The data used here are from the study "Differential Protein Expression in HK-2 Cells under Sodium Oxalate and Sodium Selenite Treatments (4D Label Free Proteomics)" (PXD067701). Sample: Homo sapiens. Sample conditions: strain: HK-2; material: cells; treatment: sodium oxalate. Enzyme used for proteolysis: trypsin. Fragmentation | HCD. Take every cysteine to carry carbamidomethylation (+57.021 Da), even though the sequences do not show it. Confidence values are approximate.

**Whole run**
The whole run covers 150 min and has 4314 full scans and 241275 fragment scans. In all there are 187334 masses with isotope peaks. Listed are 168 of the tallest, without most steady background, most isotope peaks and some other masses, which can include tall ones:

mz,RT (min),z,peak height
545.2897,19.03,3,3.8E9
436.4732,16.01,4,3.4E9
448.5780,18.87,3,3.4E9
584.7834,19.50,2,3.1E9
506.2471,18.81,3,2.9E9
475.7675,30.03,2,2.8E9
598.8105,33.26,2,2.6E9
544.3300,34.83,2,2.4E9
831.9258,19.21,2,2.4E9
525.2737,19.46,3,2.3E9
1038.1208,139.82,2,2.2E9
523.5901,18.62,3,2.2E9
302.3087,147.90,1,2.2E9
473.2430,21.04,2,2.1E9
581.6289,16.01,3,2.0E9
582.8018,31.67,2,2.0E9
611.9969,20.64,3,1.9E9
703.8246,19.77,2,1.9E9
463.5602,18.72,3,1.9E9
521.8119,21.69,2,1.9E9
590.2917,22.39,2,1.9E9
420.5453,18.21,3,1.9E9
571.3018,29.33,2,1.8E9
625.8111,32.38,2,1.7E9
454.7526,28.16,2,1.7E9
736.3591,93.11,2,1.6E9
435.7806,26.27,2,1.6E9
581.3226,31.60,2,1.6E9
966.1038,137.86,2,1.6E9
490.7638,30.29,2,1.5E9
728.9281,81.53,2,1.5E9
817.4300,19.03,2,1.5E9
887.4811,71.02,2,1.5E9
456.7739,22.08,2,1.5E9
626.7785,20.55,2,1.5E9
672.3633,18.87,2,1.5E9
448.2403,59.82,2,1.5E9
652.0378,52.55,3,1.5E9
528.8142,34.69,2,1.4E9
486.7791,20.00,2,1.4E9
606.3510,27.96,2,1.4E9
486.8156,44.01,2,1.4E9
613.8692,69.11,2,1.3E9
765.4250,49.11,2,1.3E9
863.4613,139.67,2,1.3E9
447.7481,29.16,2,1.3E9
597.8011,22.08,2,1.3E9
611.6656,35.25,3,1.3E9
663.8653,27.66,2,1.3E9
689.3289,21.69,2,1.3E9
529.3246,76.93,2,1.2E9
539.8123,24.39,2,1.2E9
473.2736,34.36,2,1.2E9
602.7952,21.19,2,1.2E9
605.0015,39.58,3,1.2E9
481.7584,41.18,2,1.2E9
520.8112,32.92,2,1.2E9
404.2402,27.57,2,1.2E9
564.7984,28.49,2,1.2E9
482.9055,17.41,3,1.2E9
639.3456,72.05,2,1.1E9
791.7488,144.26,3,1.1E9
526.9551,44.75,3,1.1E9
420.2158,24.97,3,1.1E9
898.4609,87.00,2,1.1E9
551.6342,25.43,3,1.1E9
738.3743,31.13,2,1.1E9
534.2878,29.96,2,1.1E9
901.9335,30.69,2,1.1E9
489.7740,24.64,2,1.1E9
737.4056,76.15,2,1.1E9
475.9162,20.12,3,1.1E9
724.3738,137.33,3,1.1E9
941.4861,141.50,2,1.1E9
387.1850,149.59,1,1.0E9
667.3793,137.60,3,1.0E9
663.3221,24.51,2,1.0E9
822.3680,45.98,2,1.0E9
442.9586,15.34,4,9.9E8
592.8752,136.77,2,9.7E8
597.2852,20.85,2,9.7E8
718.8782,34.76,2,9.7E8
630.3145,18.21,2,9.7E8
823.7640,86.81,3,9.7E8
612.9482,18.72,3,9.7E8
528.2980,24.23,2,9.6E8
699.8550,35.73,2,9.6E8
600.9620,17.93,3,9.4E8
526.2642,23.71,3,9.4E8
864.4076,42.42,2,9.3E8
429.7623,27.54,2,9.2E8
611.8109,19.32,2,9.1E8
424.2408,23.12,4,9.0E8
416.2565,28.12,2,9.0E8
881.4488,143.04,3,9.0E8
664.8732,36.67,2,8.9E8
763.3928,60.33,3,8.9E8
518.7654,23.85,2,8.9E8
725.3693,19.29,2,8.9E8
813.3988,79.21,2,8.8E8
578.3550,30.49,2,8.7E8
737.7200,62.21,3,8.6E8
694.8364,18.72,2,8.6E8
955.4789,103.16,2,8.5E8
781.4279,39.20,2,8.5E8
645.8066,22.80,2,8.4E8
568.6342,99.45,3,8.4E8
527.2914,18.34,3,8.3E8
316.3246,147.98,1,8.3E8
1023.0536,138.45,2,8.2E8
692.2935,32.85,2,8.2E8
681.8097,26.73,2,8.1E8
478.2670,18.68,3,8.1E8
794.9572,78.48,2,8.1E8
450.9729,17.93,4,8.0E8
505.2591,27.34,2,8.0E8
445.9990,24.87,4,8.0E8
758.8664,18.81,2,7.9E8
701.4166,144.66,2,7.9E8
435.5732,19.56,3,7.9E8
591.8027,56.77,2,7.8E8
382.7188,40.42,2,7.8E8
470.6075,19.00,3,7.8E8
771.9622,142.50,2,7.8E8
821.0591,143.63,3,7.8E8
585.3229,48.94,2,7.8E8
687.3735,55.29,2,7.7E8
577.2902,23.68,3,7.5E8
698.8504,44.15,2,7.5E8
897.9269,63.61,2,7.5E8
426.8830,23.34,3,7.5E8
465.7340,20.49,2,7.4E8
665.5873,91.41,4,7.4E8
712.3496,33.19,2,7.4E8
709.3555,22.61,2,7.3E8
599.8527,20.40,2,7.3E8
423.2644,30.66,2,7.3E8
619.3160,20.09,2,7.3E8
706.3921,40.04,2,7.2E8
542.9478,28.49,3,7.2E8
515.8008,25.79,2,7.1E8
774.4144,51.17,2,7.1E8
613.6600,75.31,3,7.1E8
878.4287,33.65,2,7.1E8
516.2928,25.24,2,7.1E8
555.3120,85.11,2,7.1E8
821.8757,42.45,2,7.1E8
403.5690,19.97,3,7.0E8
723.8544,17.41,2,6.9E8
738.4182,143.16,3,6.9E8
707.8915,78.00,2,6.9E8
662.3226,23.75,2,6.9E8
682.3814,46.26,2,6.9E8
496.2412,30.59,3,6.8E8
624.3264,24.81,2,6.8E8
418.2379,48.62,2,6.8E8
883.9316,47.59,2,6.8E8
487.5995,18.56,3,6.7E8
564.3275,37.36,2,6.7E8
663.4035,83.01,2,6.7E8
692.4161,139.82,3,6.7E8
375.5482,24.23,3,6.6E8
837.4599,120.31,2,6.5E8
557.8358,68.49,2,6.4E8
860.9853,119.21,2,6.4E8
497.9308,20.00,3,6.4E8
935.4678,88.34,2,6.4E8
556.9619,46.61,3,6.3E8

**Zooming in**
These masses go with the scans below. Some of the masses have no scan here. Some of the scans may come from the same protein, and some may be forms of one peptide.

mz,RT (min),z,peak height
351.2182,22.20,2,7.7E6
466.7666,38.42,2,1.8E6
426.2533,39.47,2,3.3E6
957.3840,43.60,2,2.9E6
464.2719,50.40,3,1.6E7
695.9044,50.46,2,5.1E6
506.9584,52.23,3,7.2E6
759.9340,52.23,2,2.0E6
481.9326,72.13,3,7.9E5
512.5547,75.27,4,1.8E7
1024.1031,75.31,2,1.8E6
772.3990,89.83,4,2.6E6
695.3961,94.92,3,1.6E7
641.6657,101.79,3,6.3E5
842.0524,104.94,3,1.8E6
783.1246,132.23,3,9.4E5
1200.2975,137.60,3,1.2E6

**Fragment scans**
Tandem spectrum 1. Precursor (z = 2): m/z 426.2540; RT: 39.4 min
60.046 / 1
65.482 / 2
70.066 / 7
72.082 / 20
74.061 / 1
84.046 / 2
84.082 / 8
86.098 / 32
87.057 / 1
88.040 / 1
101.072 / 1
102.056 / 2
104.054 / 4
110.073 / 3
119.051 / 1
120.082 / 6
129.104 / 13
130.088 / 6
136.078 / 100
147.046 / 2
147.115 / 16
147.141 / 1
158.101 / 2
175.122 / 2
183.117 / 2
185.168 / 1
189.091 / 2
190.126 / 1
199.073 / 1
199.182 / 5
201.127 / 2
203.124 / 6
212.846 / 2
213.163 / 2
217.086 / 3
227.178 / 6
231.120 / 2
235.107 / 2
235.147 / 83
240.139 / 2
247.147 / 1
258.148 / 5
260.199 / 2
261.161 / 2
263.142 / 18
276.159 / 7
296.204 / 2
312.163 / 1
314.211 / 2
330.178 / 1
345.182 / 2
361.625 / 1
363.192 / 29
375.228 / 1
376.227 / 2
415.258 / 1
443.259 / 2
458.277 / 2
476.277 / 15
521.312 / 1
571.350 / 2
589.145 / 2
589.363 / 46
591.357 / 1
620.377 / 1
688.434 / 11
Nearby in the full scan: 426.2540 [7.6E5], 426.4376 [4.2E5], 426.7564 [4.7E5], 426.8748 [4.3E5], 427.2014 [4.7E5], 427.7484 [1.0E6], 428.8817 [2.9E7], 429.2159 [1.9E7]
Peptide: YVLLSEK [99%]
Source protein: 60 kDa heat shock protein, mitochondrial (HSPD1, P10809)
Fragment annotation: 60.05 [imm(S)], 72.08 [imm(V)], 84.05 [imm(E-H2O)], 84.08 [imm(K-NH3)], 86.10 [imm(L/I)], 102.06 [imm(E)], 129.10 [y1-H2O], 130.09 [y1-NH3], 136.08 [imm(Y)], 147.12 [y1], 183.12 [internal LS-H2O], 185.17 [internal VL-CO], 189.09 [internal SE-CO], 199.07 [internal SE-H2O], 199.18 [internal LL-CO], 201.13 [internal LS], 213.16 [internal VL], 217.09 [internal SE], 227.18 [internal LL], 235.15 [a2], 258.15 [y2-H2O], 263.14 [b2], 276.16 [y2], 314.21 [internal LLS], 345.18 [y3-H2O], 363.19 [y3], 376.23 [b3], 443.26 [internal LLSE], 476.28 [y4], 571.35 [y5-H2O], 589.36 [y5], 688.43 [y6]

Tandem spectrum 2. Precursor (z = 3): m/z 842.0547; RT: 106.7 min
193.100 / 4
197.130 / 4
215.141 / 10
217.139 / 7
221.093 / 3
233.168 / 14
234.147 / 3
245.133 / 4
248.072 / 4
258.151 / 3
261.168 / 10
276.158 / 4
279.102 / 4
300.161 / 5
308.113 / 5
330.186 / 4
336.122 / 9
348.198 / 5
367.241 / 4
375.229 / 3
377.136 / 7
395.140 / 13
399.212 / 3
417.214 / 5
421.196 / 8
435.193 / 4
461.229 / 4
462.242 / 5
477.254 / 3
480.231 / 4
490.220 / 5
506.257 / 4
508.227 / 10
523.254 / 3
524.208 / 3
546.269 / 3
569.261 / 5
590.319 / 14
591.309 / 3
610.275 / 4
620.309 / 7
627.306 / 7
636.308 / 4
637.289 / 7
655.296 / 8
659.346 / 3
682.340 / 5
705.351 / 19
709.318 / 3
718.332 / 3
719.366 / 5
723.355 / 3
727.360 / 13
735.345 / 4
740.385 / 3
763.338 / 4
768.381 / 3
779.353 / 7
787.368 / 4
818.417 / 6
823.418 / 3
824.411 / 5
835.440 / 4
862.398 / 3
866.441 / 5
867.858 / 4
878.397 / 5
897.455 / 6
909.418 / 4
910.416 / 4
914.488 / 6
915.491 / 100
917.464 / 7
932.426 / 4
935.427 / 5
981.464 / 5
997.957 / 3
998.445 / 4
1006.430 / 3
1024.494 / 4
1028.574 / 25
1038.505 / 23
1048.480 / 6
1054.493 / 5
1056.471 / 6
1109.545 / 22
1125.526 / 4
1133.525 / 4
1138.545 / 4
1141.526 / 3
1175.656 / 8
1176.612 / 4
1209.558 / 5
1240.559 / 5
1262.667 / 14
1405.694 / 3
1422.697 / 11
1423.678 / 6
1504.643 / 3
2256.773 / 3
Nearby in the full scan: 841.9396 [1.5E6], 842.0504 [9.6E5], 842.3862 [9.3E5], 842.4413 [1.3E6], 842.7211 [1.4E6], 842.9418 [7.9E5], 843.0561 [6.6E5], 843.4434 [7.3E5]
Peptide: IMQSSSEVGYDAM(ox)AGDFVNMVEK [70%]; or IM(ox)QSSSEVGYDAMAGDFVNMVEK [25%]
The peaks do not settle the modification site.
Source protein: 60 kDa heat shock protein, mitochondrial (HSPD1, P10809)
Fragment annotation for the leading candidate: 217.14 [a2], 245.13 [b2], 276.16 [y2], 375.23 [y3], 506.26 [y4], 546.27 [y10-H2O^2+], 620.31 [y5], 655.30 [y12-H2O^2+], 719.37 [y6], 763.34 [b7], 862.40 [b8], 866.44 [y7], 981.46 [y8], 1038.51 [y9], 1109.55 [y10]

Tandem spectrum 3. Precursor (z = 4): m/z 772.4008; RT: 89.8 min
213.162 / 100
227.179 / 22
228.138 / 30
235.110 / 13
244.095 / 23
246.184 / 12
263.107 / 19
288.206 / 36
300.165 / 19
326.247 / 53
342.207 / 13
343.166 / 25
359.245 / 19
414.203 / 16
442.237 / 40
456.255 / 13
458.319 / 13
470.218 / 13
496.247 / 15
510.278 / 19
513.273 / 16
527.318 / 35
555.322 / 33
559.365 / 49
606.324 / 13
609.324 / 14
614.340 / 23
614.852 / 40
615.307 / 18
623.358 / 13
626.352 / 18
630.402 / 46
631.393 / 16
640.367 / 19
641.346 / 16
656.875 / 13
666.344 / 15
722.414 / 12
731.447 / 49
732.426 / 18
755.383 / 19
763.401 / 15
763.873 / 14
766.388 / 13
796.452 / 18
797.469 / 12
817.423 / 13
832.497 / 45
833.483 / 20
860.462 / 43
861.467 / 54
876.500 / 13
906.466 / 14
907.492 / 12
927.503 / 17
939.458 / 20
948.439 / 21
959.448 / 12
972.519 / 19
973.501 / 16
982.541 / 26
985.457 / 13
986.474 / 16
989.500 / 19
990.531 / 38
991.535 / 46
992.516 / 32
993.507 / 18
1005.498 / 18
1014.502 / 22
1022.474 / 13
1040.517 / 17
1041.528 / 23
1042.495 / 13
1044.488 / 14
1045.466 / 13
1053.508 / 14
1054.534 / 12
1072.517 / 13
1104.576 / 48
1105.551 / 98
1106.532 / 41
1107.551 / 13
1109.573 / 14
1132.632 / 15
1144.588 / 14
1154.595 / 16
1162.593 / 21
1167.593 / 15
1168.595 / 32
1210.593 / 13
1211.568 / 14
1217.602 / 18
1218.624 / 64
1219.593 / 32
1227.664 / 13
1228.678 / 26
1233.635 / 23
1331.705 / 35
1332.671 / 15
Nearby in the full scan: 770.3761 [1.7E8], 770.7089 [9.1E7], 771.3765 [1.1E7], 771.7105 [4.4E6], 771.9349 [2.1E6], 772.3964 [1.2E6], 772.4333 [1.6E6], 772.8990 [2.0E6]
Peptide: NIGAK(carb)LVQDVANNTNEEAGDGTTTATVLAR [35%]
Source protein: 60 kDa heat shock protein, mitochondrial (HSPD1, P10809), if the peptide is right
Fragment annotation: 228.14 [b2], 342.21 [y3-NH3], 359.25 [y3], 458.32 [y4], 510.28 [b5-NH3], 559.37 [y5], 623.36 [b6-NH3], 630.40 [y6], 640.37 [b6], 722.41 [b7-NH3], 731.45 [y7], 832.50 [y8], 959.45 [y19-NH3^2+], 982.54 [b9], 1044.49 [y21-NH3^2+], 1144.59 [y12-H2O], 1162.59 [y12], 1233.64 [y13]

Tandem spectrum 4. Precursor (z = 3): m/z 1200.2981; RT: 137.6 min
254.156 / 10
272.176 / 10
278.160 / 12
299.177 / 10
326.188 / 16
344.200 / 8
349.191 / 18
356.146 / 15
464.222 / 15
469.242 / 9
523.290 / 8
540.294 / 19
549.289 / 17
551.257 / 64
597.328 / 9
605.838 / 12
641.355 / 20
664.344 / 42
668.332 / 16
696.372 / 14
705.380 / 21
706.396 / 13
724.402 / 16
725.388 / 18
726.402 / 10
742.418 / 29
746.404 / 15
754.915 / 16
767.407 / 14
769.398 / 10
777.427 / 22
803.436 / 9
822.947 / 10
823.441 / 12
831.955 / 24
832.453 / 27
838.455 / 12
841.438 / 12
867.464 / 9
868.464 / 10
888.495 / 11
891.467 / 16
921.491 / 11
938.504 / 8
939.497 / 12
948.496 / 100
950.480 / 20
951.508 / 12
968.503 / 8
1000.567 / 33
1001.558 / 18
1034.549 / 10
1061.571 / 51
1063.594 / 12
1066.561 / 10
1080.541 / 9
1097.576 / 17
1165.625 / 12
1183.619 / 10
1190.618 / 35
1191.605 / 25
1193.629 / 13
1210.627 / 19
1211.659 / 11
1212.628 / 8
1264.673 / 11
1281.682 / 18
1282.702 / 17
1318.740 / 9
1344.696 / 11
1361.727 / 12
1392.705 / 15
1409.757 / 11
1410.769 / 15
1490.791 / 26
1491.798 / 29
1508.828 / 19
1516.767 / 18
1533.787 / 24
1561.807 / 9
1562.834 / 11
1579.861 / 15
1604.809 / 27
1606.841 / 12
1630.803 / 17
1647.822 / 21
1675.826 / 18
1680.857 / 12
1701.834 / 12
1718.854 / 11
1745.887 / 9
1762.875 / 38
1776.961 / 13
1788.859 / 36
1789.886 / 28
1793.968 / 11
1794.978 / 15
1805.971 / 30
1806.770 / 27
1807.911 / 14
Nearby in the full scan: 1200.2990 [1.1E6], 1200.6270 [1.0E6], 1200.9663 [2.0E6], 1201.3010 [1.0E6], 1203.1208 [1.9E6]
Peptide: QSKPVTTPEEIAQVATISANGDK(carb)EIGNIISDAMK [90%]
Source protein: 60 kDa heat shock protein, mitochondrial (HSPD1, P10809)
Fragment annotation: 278.16 [y2], 299.18 [internal AQV], 326.19 [b3-H2O], 344.20 [b3], 349.19 [y3], 464.22 [y4], 523.29 [b5-NH3], 549.29 [b10^2+], 551.26 [y5], 641.36 [b6], 664.34 [y6], 668.33 [internal PEEIAQ], 696.37 [b13-H2O^2+], 705.38 [b13^2+], 724.40 [b7-H2O], 725.39 [b7-NH3], 742.42 [b7], 746.40 [b14-NH3^2+], 754.92 [b14^2+], 777.43 [y7], 831.96 [b16-H2O^2+], 832.45 [b16-NH3^2+], 888.50 [b17-H2O^2+], 891.47 [y8], 948.50 [y9], 950.48 [b9-H2O], 968.50 [b9], 1061.57 [y10], 1080.54 [b10-NH3], 1097.58 [b10], 1190.62 [y11], 1193.63 [b11-NH3], 1210.63 [b11], 1264.67 [b12-NH3], 1281.68 [b12], 1344.70 [y12-NH3], 1361.73 [y12], 1392.71 [b13-NH3], 1409.76 [b13], 1410.77 [b13 M+1], 1490.79 [b14-H2O], 1491.80 [b14-NH3], 1508.83 [b14], 1516.77 [y14-NH3], 1533.79 [y14], 1561.81 [b15-H2O], 1562.83 [b15-NH3], 1579.86 [b15], 1630.80 [y15-NH3], 1647.82 [y15], 1680.86 [b16], 1701.83 [y16-NH3], 1718.85 [y16], 1776.96 [b17-NH3], 1788.86 [y17-NH3], 1793.97 [b17], 1794.98 [b17 M+1]

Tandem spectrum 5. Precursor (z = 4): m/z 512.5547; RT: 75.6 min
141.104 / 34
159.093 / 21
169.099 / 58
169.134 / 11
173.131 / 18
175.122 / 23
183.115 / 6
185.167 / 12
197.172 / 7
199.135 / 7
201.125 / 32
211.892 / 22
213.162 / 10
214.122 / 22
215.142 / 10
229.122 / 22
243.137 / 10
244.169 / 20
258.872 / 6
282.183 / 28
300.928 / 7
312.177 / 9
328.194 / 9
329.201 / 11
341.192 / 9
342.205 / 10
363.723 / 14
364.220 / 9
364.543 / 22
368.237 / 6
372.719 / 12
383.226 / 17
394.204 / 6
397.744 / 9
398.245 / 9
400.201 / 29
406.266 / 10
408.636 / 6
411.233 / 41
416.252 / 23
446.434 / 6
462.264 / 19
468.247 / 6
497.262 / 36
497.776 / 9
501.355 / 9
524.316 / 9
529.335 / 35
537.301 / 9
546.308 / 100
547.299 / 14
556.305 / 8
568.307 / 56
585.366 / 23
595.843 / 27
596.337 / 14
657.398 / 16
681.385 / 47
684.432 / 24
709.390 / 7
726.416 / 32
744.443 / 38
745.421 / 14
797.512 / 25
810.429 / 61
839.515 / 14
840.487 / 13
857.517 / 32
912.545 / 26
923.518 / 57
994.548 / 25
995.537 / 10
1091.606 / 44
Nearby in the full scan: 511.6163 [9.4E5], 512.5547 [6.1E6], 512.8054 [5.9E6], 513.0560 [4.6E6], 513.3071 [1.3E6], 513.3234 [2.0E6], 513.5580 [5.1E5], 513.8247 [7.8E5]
Peptide: KISSIQSIVPALEIANAHR [99%]
Source protein: 60 kDa heat shock protein, mitochondrial (HSPD1, P10809)
Fragment annotation: 141.10 [internal PA-CO], 169.10 [internal PA], 173.13 [internal IS-CO], 175.12 [y1], 183.12 [internal IS-H2O], 185.17 [internal IV-CO], 201.13 [internal IS], 213.16 [internal IV], 215.14 [internal LE-CO], 243.14 [internal LE], 282.18 [internal PAL], 312.18 [y2], 329.20 [b6^2+], 341.19 [y6^2+], 364.54 [y10^3+], 372.72 [b7^2+], 383.23 [y3], 398.25 [b4-H2O], 416.25 [b4], 462.26 [y8^2+], 497.26 [y4], 497.78 [y9^2+], 524.32 [internal PALEI], 529.34 [b5], 537.30 [y10-H2O^2+], 546.31 [y10^2+], 568.31 [y5], 595.84 [y11^2+], 657.40 [b6], 681.39 [y6], 726.42 [b7-H2O], 744.44 [b7], 810.43 [y7], 839.52 [b8-H2O], 840.49 [b8-NH3], 857.52 [b8], 923.52 [y8], 994.55 [y9], 1091.61 [y10]

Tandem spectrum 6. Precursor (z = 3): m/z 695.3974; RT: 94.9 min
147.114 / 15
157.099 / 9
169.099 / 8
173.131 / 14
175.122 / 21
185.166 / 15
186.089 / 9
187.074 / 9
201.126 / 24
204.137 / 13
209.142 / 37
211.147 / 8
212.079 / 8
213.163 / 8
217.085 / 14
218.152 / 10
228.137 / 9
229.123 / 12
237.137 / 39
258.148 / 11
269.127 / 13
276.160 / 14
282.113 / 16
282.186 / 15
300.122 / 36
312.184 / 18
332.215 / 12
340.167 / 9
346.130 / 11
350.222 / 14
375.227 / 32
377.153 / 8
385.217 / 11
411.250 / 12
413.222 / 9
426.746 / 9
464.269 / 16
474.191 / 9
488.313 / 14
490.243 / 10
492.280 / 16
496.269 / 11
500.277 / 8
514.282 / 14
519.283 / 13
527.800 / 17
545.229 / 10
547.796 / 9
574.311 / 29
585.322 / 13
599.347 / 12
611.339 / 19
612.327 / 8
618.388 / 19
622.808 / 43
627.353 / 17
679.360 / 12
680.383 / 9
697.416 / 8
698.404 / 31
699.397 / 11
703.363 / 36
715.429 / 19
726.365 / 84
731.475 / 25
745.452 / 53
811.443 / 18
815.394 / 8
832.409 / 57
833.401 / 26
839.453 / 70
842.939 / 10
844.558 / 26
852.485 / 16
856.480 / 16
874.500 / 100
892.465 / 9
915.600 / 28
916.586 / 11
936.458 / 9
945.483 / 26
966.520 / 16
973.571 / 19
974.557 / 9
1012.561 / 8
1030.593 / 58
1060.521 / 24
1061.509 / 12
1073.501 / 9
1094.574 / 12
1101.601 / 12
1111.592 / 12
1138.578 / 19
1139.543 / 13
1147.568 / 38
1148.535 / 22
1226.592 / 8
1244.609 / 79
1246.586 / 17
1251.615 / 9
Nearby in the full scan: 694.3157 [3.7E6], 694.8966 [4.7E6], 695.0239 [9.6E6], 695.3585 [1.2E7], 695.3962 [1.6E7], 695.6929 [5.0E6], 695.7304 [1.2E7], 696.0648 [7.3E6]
Peptide: unidentified

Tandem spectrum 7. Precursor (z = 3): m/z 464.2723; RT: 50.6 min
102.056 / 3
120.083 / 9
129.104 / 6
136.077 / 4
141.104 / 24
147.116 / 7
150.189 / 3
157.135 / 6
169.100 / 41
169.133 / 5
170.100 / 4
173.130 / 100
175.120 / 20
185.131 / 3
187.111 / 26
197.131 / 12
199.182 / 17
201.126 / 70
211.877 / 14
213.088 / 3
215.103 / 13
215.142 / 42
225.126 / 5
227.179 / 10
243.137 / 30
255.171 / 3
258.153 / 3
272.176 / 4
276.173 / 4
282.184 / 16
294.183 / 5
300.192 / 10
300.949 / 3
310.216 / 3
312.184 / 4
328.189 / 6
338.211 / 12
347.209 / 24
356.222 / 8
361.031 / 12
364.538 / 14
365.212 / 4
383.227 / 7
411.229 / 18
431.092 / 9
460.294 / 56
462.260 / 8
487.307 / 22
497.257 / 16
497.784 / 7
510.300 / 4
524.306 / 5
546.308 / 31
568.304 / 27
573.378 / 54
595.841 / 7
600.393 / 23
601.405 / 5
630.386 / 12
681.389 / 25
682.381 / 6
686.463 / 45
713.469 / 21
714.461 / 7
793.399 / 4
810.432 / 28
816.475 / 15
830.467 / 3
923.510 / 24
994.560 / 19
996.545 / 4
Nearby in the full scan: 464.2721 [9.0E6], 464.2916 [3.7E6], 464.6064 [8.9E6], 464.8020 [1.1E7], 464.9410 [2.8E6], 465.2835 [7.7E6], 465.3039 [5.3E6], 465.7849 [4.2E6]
Relative to scan 5, the neutral mass is about 656.39 Da lighter. Recurring here: scan 5's y6, y7, y8, y8^2+, y9, y9^2+, y10^2+ and y11^2+. Shifted by that mass: scan 5's b8 to 201.13 (b2 here).
Peptide: SIVPALEIANAHR [99%]
Source protein: 60 kDa heat shock protein, mitochondrial (HSPD1, P10809)
Fragment annotation: 102.06 [imm(E)], 173.13 [a2], 175.12 [y1], 201.13 [b2], 282.18 [b3-H2O], 300.19 [b3], 310.22 [internal IVP], 312.18 [y2], 338.21 [internal LEI-H2O], 356.22 [internal LEI], 365.21 [y3-H2O], 383.23 [y3], 411.23 [internal PALE], 462.26 [y8^2+], 497.26 [y4], 497.78 [y9^2+], 546.31 [y10^2+], 568.30 [y5], 595.84 [y11^2+], 681.39 [y6], 793.40 [y7-NH3], 810.43 [y7], 923.51 [y8], 994.56 [y9]

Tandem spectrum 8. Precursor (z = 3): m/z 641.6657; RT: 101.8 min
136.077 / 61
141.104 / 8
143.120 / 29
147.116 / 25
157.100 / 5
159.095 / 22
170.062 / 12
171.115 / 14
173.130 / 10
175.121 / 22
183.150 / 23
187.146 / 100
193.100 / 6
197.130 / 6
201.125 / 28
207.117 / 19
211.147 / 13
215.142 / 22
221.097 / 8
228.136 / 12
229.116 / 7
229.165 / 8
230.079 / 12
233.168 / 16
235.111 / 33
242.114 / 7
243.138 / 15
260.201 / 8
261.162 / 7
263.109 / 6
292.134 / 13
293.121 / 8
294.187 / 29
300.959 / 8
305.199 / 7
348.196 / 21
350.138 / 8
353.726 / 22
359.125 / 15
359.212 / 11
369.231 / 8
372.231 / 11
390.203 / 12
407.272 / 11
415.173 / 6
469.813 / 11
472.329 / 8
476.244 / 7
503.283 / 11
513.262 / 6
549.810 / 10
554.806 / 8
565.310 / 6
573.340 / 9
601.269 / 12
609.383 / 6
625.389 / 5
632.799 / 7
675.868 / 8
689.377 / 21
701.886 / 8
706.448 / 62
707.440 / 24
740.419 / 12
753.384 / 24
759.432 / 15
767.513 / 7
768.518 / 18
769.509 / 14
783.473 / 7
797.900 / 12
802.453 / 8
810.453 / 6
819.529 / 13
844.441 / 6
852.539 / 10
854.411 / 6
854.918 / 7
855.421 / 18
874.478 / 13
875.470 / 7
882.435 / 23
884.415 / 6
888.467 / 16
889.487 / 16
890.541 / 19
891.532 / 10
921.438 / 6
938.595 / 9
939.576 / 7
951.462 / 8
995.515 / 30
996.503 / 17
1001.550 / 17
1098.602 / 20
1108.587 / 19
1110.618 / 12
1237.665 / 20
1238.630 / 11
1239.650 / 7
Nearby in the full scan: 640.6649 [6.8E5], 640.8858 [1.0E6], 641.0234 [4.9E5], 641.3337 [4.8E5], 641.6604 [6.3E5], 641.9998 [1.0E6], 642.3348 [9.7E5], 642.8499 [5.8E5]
Peptide: TLNDELEIIEGMKFDR [99%]
Source protein: 60 kDa heat shock protein, mitochondrial (HSPD1, P10809)
Fragment annotation: 175.12 [y1], 187.15 [a2], 197.13 [b2-H2O], 215.14 [b2], 554.81 [y9^2+], 565.31 [y4], 675.87 [y11^2+], 753.38 [y6], 797.90 [y13^2+], 854.92 [y14^2+], 882.44 [y7], 995.52 [y8], 1108.59 [y9]

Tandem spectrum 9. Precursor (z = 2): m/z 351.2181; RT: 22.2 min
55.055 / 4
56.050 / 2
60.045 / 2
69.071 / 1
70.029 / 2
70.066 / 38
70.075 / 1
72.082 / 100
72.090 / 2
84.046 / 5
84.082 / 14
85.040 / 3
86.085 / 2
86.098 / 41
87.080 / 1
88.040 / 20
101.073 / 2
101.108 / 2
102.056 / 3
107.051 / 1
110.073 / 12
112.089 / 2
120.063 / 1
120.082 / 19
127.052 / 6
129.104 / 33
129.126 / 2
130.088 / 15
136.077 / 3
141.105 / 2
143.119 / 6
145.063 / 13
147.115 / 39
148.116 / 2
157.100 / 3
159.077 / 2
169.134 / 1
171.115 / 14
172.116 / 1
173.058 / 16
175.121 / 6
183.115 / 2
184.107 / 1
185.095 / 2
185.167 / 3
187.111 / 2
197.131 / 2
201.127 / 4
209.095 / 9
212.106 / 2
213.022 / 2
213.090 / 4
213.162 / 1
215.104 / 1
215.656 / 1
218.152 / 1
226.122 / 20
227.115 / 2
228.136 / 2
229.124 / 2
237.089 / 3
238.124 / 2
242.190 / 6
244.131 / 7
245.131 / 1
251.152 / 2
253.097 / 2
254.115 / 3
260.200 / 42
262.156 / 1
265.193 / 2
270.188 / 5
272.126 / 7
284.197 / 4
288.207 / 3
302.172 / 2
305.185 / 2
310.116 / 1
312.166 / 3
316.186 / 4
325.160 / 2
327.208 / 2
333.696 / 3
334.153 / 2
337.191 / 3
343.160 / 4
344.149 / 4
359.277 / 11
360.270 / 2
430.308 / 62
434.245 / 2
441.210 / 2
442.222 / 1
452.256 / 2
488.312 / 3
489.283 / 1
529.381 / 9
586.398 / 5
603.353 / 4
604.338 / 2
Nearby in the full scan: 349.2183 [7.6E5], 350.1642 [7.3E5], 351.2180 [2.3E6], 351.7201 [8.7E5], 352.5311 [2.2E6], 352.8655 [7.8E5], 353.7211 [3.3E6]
Peptide: DGVAVLK [98%]
Source protein: 60 kDa heat shock protein, mitochondrial (HSPD1, P10809)
Fragment annotation: 72.08 [imm(V)], 84.08 [imm(K-NH3)], 86.10 [imm(L/I)], 88.04 [a1], 101.11 [imm(K)], 129.10 [y1-H2O], 130.09 [y1-NH3], 143.12 [internal VA-CO], 145.06 [a2], 147.12 [y1], 148.12 [y1 M+1], 157.10 [internal GV], 171.12 [internal VA], 172.12 [internal VA M+1], 173.06 [b2], 185.17 [internal VL-CO], 213.16 [internal VL], 215.66 [y4^2+], 228.14 [internal GVA], 242.19 [y2-H2O], 244.13 [a3], 254.12 [b3-H2O], 260.20 [y2], 265.19 [y5^2+], 272.13 [b3], 325.16 [b4-H2O], 327.21 [internal GVAV], 343.16 [b4], 359.28 [y3], 430.31 [y4], 529.38 [y5], 586.40 [y6]

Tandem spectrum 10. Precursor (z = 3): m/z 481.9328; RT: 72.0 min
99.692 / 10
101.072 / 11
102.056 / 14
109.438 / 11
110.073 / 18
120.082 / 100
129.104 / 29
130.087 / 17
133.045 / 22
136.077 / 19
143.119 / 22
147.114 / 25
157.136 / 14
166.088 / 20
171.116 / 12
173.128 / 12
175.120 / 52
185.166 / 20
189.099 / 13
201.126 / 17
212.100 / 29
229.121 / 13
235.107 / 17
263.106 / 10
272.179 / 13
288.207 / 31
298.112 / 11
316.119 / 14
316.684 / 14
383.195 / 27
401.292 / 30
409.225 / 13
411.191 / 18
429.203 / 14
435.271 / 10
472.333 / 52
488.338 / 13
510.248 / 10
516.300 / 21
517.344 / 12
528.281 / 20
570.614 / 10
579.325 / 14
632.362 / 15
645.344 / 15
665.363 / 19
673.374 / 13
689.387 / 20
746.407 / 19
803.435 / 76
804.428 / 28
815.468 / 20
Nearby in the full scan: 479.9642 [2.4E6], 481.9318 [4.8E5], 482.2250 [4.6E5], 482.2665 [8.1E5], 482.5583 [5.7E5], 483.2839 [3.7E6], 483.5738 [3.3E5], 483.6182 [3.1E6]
Peptide: EEGIVLGGGCALLR [99%]
Source protein: 60 kDa heat shock protein, mitochondrial (HSPD1, P10809)
Fragment annotation: 102.06 [a1], 133.05 [imm(C(cam))], 175.12 [y1], 288.21 [y2], 298.11 [b3-H2O], 316.12 [b3], 316.68 [y5^2+], 401.29 [y3], 411.19 [b4-H2O], 429.20 [b4], 472.33 [y4], 528.28 [b5], 632.36 [y5], 689.39 [y6], 746.41 [y7], 803.44 [y8]

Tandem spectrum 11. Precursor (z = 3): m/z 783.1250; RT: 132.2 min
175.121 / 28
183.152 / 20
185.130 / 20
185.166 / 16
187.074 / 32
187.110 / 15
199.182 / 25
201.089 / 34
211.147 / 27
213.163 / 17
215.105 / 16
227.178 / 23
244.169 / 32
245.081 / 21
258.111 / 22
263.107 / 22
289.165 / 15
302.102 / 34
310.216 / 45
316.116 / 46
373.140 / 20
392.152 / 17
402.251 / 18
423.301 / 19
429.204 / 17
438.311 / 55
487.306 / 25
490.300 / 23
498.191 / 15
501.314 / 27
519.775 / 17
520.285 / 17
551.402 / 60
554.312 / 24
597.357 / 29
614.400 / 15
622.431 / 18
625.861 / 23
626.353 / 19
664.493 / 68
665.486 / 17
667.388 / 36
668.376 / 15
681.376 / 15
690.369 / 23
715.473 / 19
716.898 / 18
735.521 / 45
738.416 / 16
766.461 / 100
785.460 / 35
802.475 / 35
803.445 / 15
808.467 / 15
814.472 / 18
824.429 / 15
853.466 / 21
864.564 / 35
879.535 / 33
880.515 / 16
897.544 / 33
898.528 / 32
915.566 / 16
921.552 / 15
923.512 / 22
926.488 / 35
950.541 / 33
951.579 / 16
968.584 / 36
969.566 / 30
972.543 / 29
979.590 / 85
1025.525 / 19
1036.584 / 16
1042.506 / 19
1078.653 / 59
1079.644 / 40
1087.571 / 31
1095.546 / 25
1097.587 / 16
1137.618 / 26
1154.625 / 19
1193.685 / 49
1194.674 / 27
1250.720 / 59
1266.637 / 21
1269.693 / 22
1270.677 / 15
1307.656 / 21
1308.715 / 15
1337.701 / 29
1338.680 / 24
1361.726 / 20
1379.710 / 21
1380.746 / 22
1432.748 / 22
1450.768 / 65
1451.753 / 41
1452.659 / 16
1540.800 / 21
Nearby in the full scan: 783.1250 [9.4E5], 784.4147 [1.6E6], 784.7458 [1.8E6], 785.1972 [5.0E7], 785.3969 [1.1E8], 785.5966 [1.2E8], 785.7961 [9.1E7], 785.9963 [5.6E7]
Peptide: KPLVIIAEDVDGE(-h2o)ALSTLVLNR [80%]
Source protein: 60 kDa heat shock protein, mitochondrial (HSPD1, P10809), if the peptide is right
Fragment annotation: 175.12 [y1], 211.15 [b4-NH3^2+], 289.17 [y2], 310.22 [internal PLV], 316.12 [internal AED], 402.25 [y3], 423.30 [internal PLVI], 429.20 [internal IAED], 438.31 [b4], 490.30 [b9^2+], 501.31 [y4], 551.40 [b5], 597.36 [b11^2+], 614.40 [y5], 625.86 [b12^2+], 626.35 [y12-H2O^2+], 664.49 [b6], 681.38 [b13^2+], 716.90 [b14^2+], 735.52 [b7], 785.46 [y7-NH3], 802.48 [y7], 864.56 [b8], 897.54 [y8-H2O], 898.53 [y8-NH3], 915.57 [y8], 968.58 [y9-H2O], 969.57 [y9-NH3], 979.59 [b9], 1078.65 [b10], 1079.64 [y10-H2O], 1137.62 [y11-NH3], 1193.69 [b11], 1250.72 [b12], 1269.69 [y12], 1361.73 [b13]

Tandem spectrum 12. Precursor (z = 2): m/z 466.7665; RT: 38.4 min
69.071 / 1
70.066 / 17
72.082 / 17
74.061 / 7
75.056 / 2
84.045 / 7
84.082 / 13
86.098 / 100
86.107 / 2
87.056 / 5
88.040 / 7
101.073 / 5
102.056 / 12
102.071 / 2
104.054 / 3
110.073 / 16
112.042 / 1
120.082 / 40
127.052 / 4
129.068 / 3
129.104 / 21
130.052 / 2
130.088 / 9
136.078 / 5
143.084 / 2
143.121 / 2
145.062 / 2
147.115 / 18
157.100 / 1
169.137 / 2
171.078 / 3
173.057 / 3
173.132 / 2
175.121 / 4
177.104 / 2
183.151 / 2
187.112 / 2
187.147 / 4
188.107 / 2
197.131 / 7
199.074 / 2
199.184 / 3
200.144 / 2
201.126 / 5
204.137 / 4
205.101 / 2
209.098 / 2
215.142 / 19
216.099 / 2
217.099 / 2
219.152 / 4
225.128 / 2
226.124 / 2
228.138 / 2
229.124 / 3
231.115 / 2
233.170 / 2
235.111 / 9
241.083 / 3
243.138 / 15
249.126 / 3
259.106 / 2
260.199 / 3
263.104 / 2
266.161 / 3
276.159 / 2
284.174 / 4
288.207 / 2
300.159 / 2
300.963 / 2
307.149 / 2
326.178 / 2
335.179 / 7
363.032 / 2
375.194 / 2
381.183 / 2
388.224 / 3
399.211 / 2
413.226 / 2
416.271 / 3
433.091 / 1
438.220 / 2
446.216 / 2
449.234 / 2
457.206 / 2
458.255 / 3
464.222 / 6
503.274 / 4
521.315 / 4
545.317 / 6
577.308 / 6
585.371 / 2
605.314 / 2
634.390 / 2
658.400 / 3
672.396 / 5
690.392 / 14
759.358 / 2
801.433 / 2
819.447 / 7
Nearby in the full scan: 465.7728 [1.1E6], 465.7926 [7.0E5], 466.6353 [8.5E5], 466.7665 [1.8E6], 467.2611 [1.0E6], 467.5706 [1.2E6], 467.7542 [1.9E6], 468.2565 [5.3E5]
Peptide: LEIIEGMK [99%]
Source protein: 60 kDa heat shock protein, mitochondrial (HSPD1, P10809)
Fragment annotation: 84.05 [imm(E-H2O)], 84.08 [imm(K-NH3)], 86.10 [imm(L/I)], 102.06 [imm(E)], 104.05 [imm(M)], 129.10 [y1-H2O], 130.09 [y1-NH3], 147.12 [y1], 215.14 [a2], 225.13 [b2-H2O], 243.14 [b2], 300.16 [internal IEG], 335.18 [y3], 446.22 [y4-H2O], 458.26 [precursor-NH3^2+], 464.22 [y4], 577.31 [y5], 690.39 [y6], 801.43 [y7-H2O], 819.45 [y7]

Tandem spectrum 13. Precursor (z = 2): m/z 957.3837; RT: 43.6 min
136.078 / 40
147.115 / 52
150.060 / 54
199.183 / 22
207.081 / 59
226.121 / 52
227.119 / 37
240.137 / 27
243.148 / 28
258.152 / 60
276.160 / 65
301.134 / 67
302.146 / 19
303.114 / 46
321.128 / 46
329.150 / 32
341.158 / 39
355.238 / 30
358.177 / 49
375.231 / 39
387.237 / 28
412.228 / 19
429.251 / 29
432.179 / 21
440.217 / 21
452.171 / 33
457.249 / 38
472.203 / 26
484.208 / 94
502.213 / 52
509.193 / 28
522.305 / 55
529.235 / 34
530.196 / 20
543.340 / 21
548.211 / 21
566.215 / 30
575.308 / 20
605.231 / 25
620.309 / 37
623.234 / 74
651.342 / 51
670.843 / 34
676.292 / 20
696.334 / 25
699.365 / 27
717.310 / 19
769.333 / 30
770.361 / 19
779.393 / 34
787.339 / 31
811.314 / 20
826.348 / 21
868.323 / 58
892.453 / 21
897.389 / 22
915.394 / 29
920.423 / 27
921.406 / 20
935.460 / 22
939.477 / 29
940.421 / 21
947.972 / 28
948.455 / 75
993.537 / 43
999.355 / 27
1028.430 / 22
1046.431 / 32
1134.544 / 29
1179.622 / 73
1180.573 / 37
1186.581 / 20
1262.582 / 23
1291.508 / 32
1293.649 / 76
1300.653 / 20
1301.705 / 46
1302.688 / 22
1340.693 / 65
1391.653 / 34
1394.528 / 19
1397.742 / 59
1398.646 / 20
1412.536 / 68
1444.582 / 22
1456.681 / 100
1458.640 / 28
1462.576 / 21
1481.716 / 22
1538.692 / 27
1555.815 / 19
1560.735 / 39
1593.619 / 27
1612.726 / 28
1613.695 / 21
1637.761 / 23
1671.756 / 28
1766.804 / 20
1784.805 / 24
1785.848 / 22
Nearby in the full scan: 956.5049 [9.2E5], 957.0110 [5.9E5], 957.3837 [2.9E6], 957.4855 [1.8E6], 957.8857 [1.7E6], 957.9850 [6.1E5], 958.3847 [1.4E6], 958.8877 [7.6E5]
Peptide: EEKDPGMGAMGGMGGGMGGGM [98%]
Source protein: 60 kDa heat shock protein, mitochondrial (HSPD1, P10809)
Fragment annotation: 150.06 [y1], 207.08 [y2], 303.11 [y4-H2O], 321.13 [y4], 452.17 [y5], 484.21 [b4-H2O], 502.21 [b4], 509.19 [y6], 566.22 [y7], 623.23 [y8], 769.33 [b7-H2O], 787.34 [b7], 826.35 [b8-H2O], 868.32 [y11], 897.39 [b9-H2O], 915.39 [b9], 999.36 [y12], 1028.43 [b10-H2O], 1046.43 [b10], 1291.51 [b13], 1412.54 [y17], 1444.58 [b16-H2O], 1462.58 [b16], 1593.62 [b17]

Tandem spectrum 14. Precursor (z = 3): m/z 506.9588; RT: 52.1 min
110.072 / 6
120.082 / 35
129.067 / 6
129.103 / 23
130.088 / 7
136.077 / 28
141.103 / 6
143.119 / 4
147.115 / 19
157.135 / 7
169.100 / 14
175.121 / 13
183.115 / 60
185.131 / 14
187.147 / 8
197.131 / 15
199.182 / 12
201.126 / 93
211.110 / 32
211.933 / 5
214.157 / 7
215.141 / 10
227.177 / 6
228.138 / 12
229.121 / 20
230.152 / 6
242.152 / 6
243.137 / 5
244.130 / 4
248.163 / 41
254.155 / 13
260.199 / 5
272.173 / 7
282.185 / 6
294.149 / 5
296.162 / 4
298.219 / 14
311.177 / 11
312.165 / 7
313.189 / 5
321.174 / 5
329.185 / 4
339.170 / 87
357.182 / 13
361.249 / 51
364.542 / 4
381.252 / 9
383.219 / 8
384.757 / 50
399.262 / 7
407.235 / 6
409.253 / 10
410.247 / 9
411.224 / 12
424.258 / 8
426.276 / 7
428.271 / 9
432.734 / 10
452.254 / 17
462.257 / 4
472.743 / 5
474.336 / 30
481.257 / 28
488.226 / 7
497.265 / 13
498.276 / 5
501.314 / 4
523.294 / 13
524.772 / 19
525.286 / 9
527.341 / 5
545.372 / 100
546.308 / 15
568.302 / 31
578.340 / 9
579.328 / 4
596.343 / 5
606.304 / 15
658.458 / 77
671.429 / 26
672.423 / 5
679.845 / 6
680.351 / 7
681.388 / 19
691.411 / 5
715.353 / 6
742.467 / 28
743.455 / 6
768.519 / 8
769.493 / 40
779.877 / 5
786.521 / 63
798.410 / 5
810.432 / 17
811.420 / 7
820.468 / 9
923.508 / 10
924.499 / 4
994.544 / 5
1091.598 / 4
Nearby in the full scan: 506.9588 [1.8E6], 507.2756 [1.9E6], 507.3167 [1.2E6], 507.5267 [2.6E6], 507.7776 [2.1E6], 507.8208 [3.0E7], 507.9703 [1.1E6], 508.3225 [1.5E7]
Compared with scan 7, the neutral mass is about 128.06 Da heavier. Shared peaks include that scan's y4, y5, y6, y7, y8, y8^2+, y9 and y10^2+. Moved by the same mass: scan 7's b2 to 329.19 (b3 here).
Peptide: QSIVPALEIANAHR [90%]
Source protein: 60 kDa heat shock protein, mitochondrial (HSPD1, P10809)
Fragment annotation: 110.07 [imm(H)], 175.12 [y1], 311.18 [b3-H2O], 329.19 [b3], 383.22 [y3], 410.25 [b4-H2O], 411.22 [b4-NH3], 462.26 [y8^2+], 497.27 [y4], 546.31 [y10^2+], 568.30 [y5], 578.34 [b6-H2O], 579.33 [b6-NH3], 596.34 [b6], 681.39 [y6], 691.41 [b7-H2O], 810.43 [y7], 820.47 [b8-H2O], 923.51 [y8], 994.54 [y9], 1091.60 [y10]

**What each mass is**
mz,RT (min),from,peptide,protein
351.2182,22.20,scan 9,DGVAVLK,HSPD1
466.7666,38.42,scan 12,LEIIEGMK,HSPD1
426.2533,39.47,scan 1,YVLLSEK,HSPD1
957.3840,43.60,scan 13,EEKDPGMGAMGGMGGGMGGGM,HSPD1
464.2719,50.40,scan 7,SIVPALEIANAHR,HSPD1
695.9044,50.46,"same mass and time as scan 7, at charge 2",SIVPALEIANAHR,HSPD1
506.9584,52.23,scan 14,QSIVPALEIANAHR,HSPD1
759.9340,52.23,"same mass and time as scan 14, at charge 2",QSIVPALEIANAHR,HSPD1
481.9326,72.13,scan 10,EEGIVLGGGCALLR,HSPD1
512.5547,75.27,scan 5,KISSIQSIVPALEIANAHR,HSPD1
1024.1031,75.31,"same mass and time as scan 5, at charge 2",KISSIQSIVPALEIANAHR,HSPD1
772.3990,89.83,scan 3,NIGAK(carb)LVQDVANNTNEEAGDGTTTATVLAR (only a guess),"HSPD1, if the peptide is right"
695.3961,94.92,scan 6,not assigned,-
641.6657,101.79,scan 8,TLNDELEIIEGMKFDR,HSPD1
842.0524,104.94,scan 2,IMQSSSEVGYDAM(ox)AGDFVNMVEK (site uncertain),HSPD1
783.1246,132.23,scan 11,KPLVIIAEDVDGE(-h2o)ALSTLVLNR (uncertain),"HSPD1, if the peptide is right"
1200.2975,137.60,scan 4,QSKPVTTPEEIAQVATISANGDK(carb)EIGNIISDAMK,HSPD1

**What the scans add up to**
- Scans 1, 2, 4, 5, 7, 8, 9, 10, 12, 13 and 14: 11 peptides of 60 kDa heat shock protein, mitochondrial (HSPD1, P10809). These scans cover residues 158-191, 206-221, 243-268, 399-405, 433-446, 494-516 and 552-572 of its 573 residues. Scans 3 and 11 may belong here too.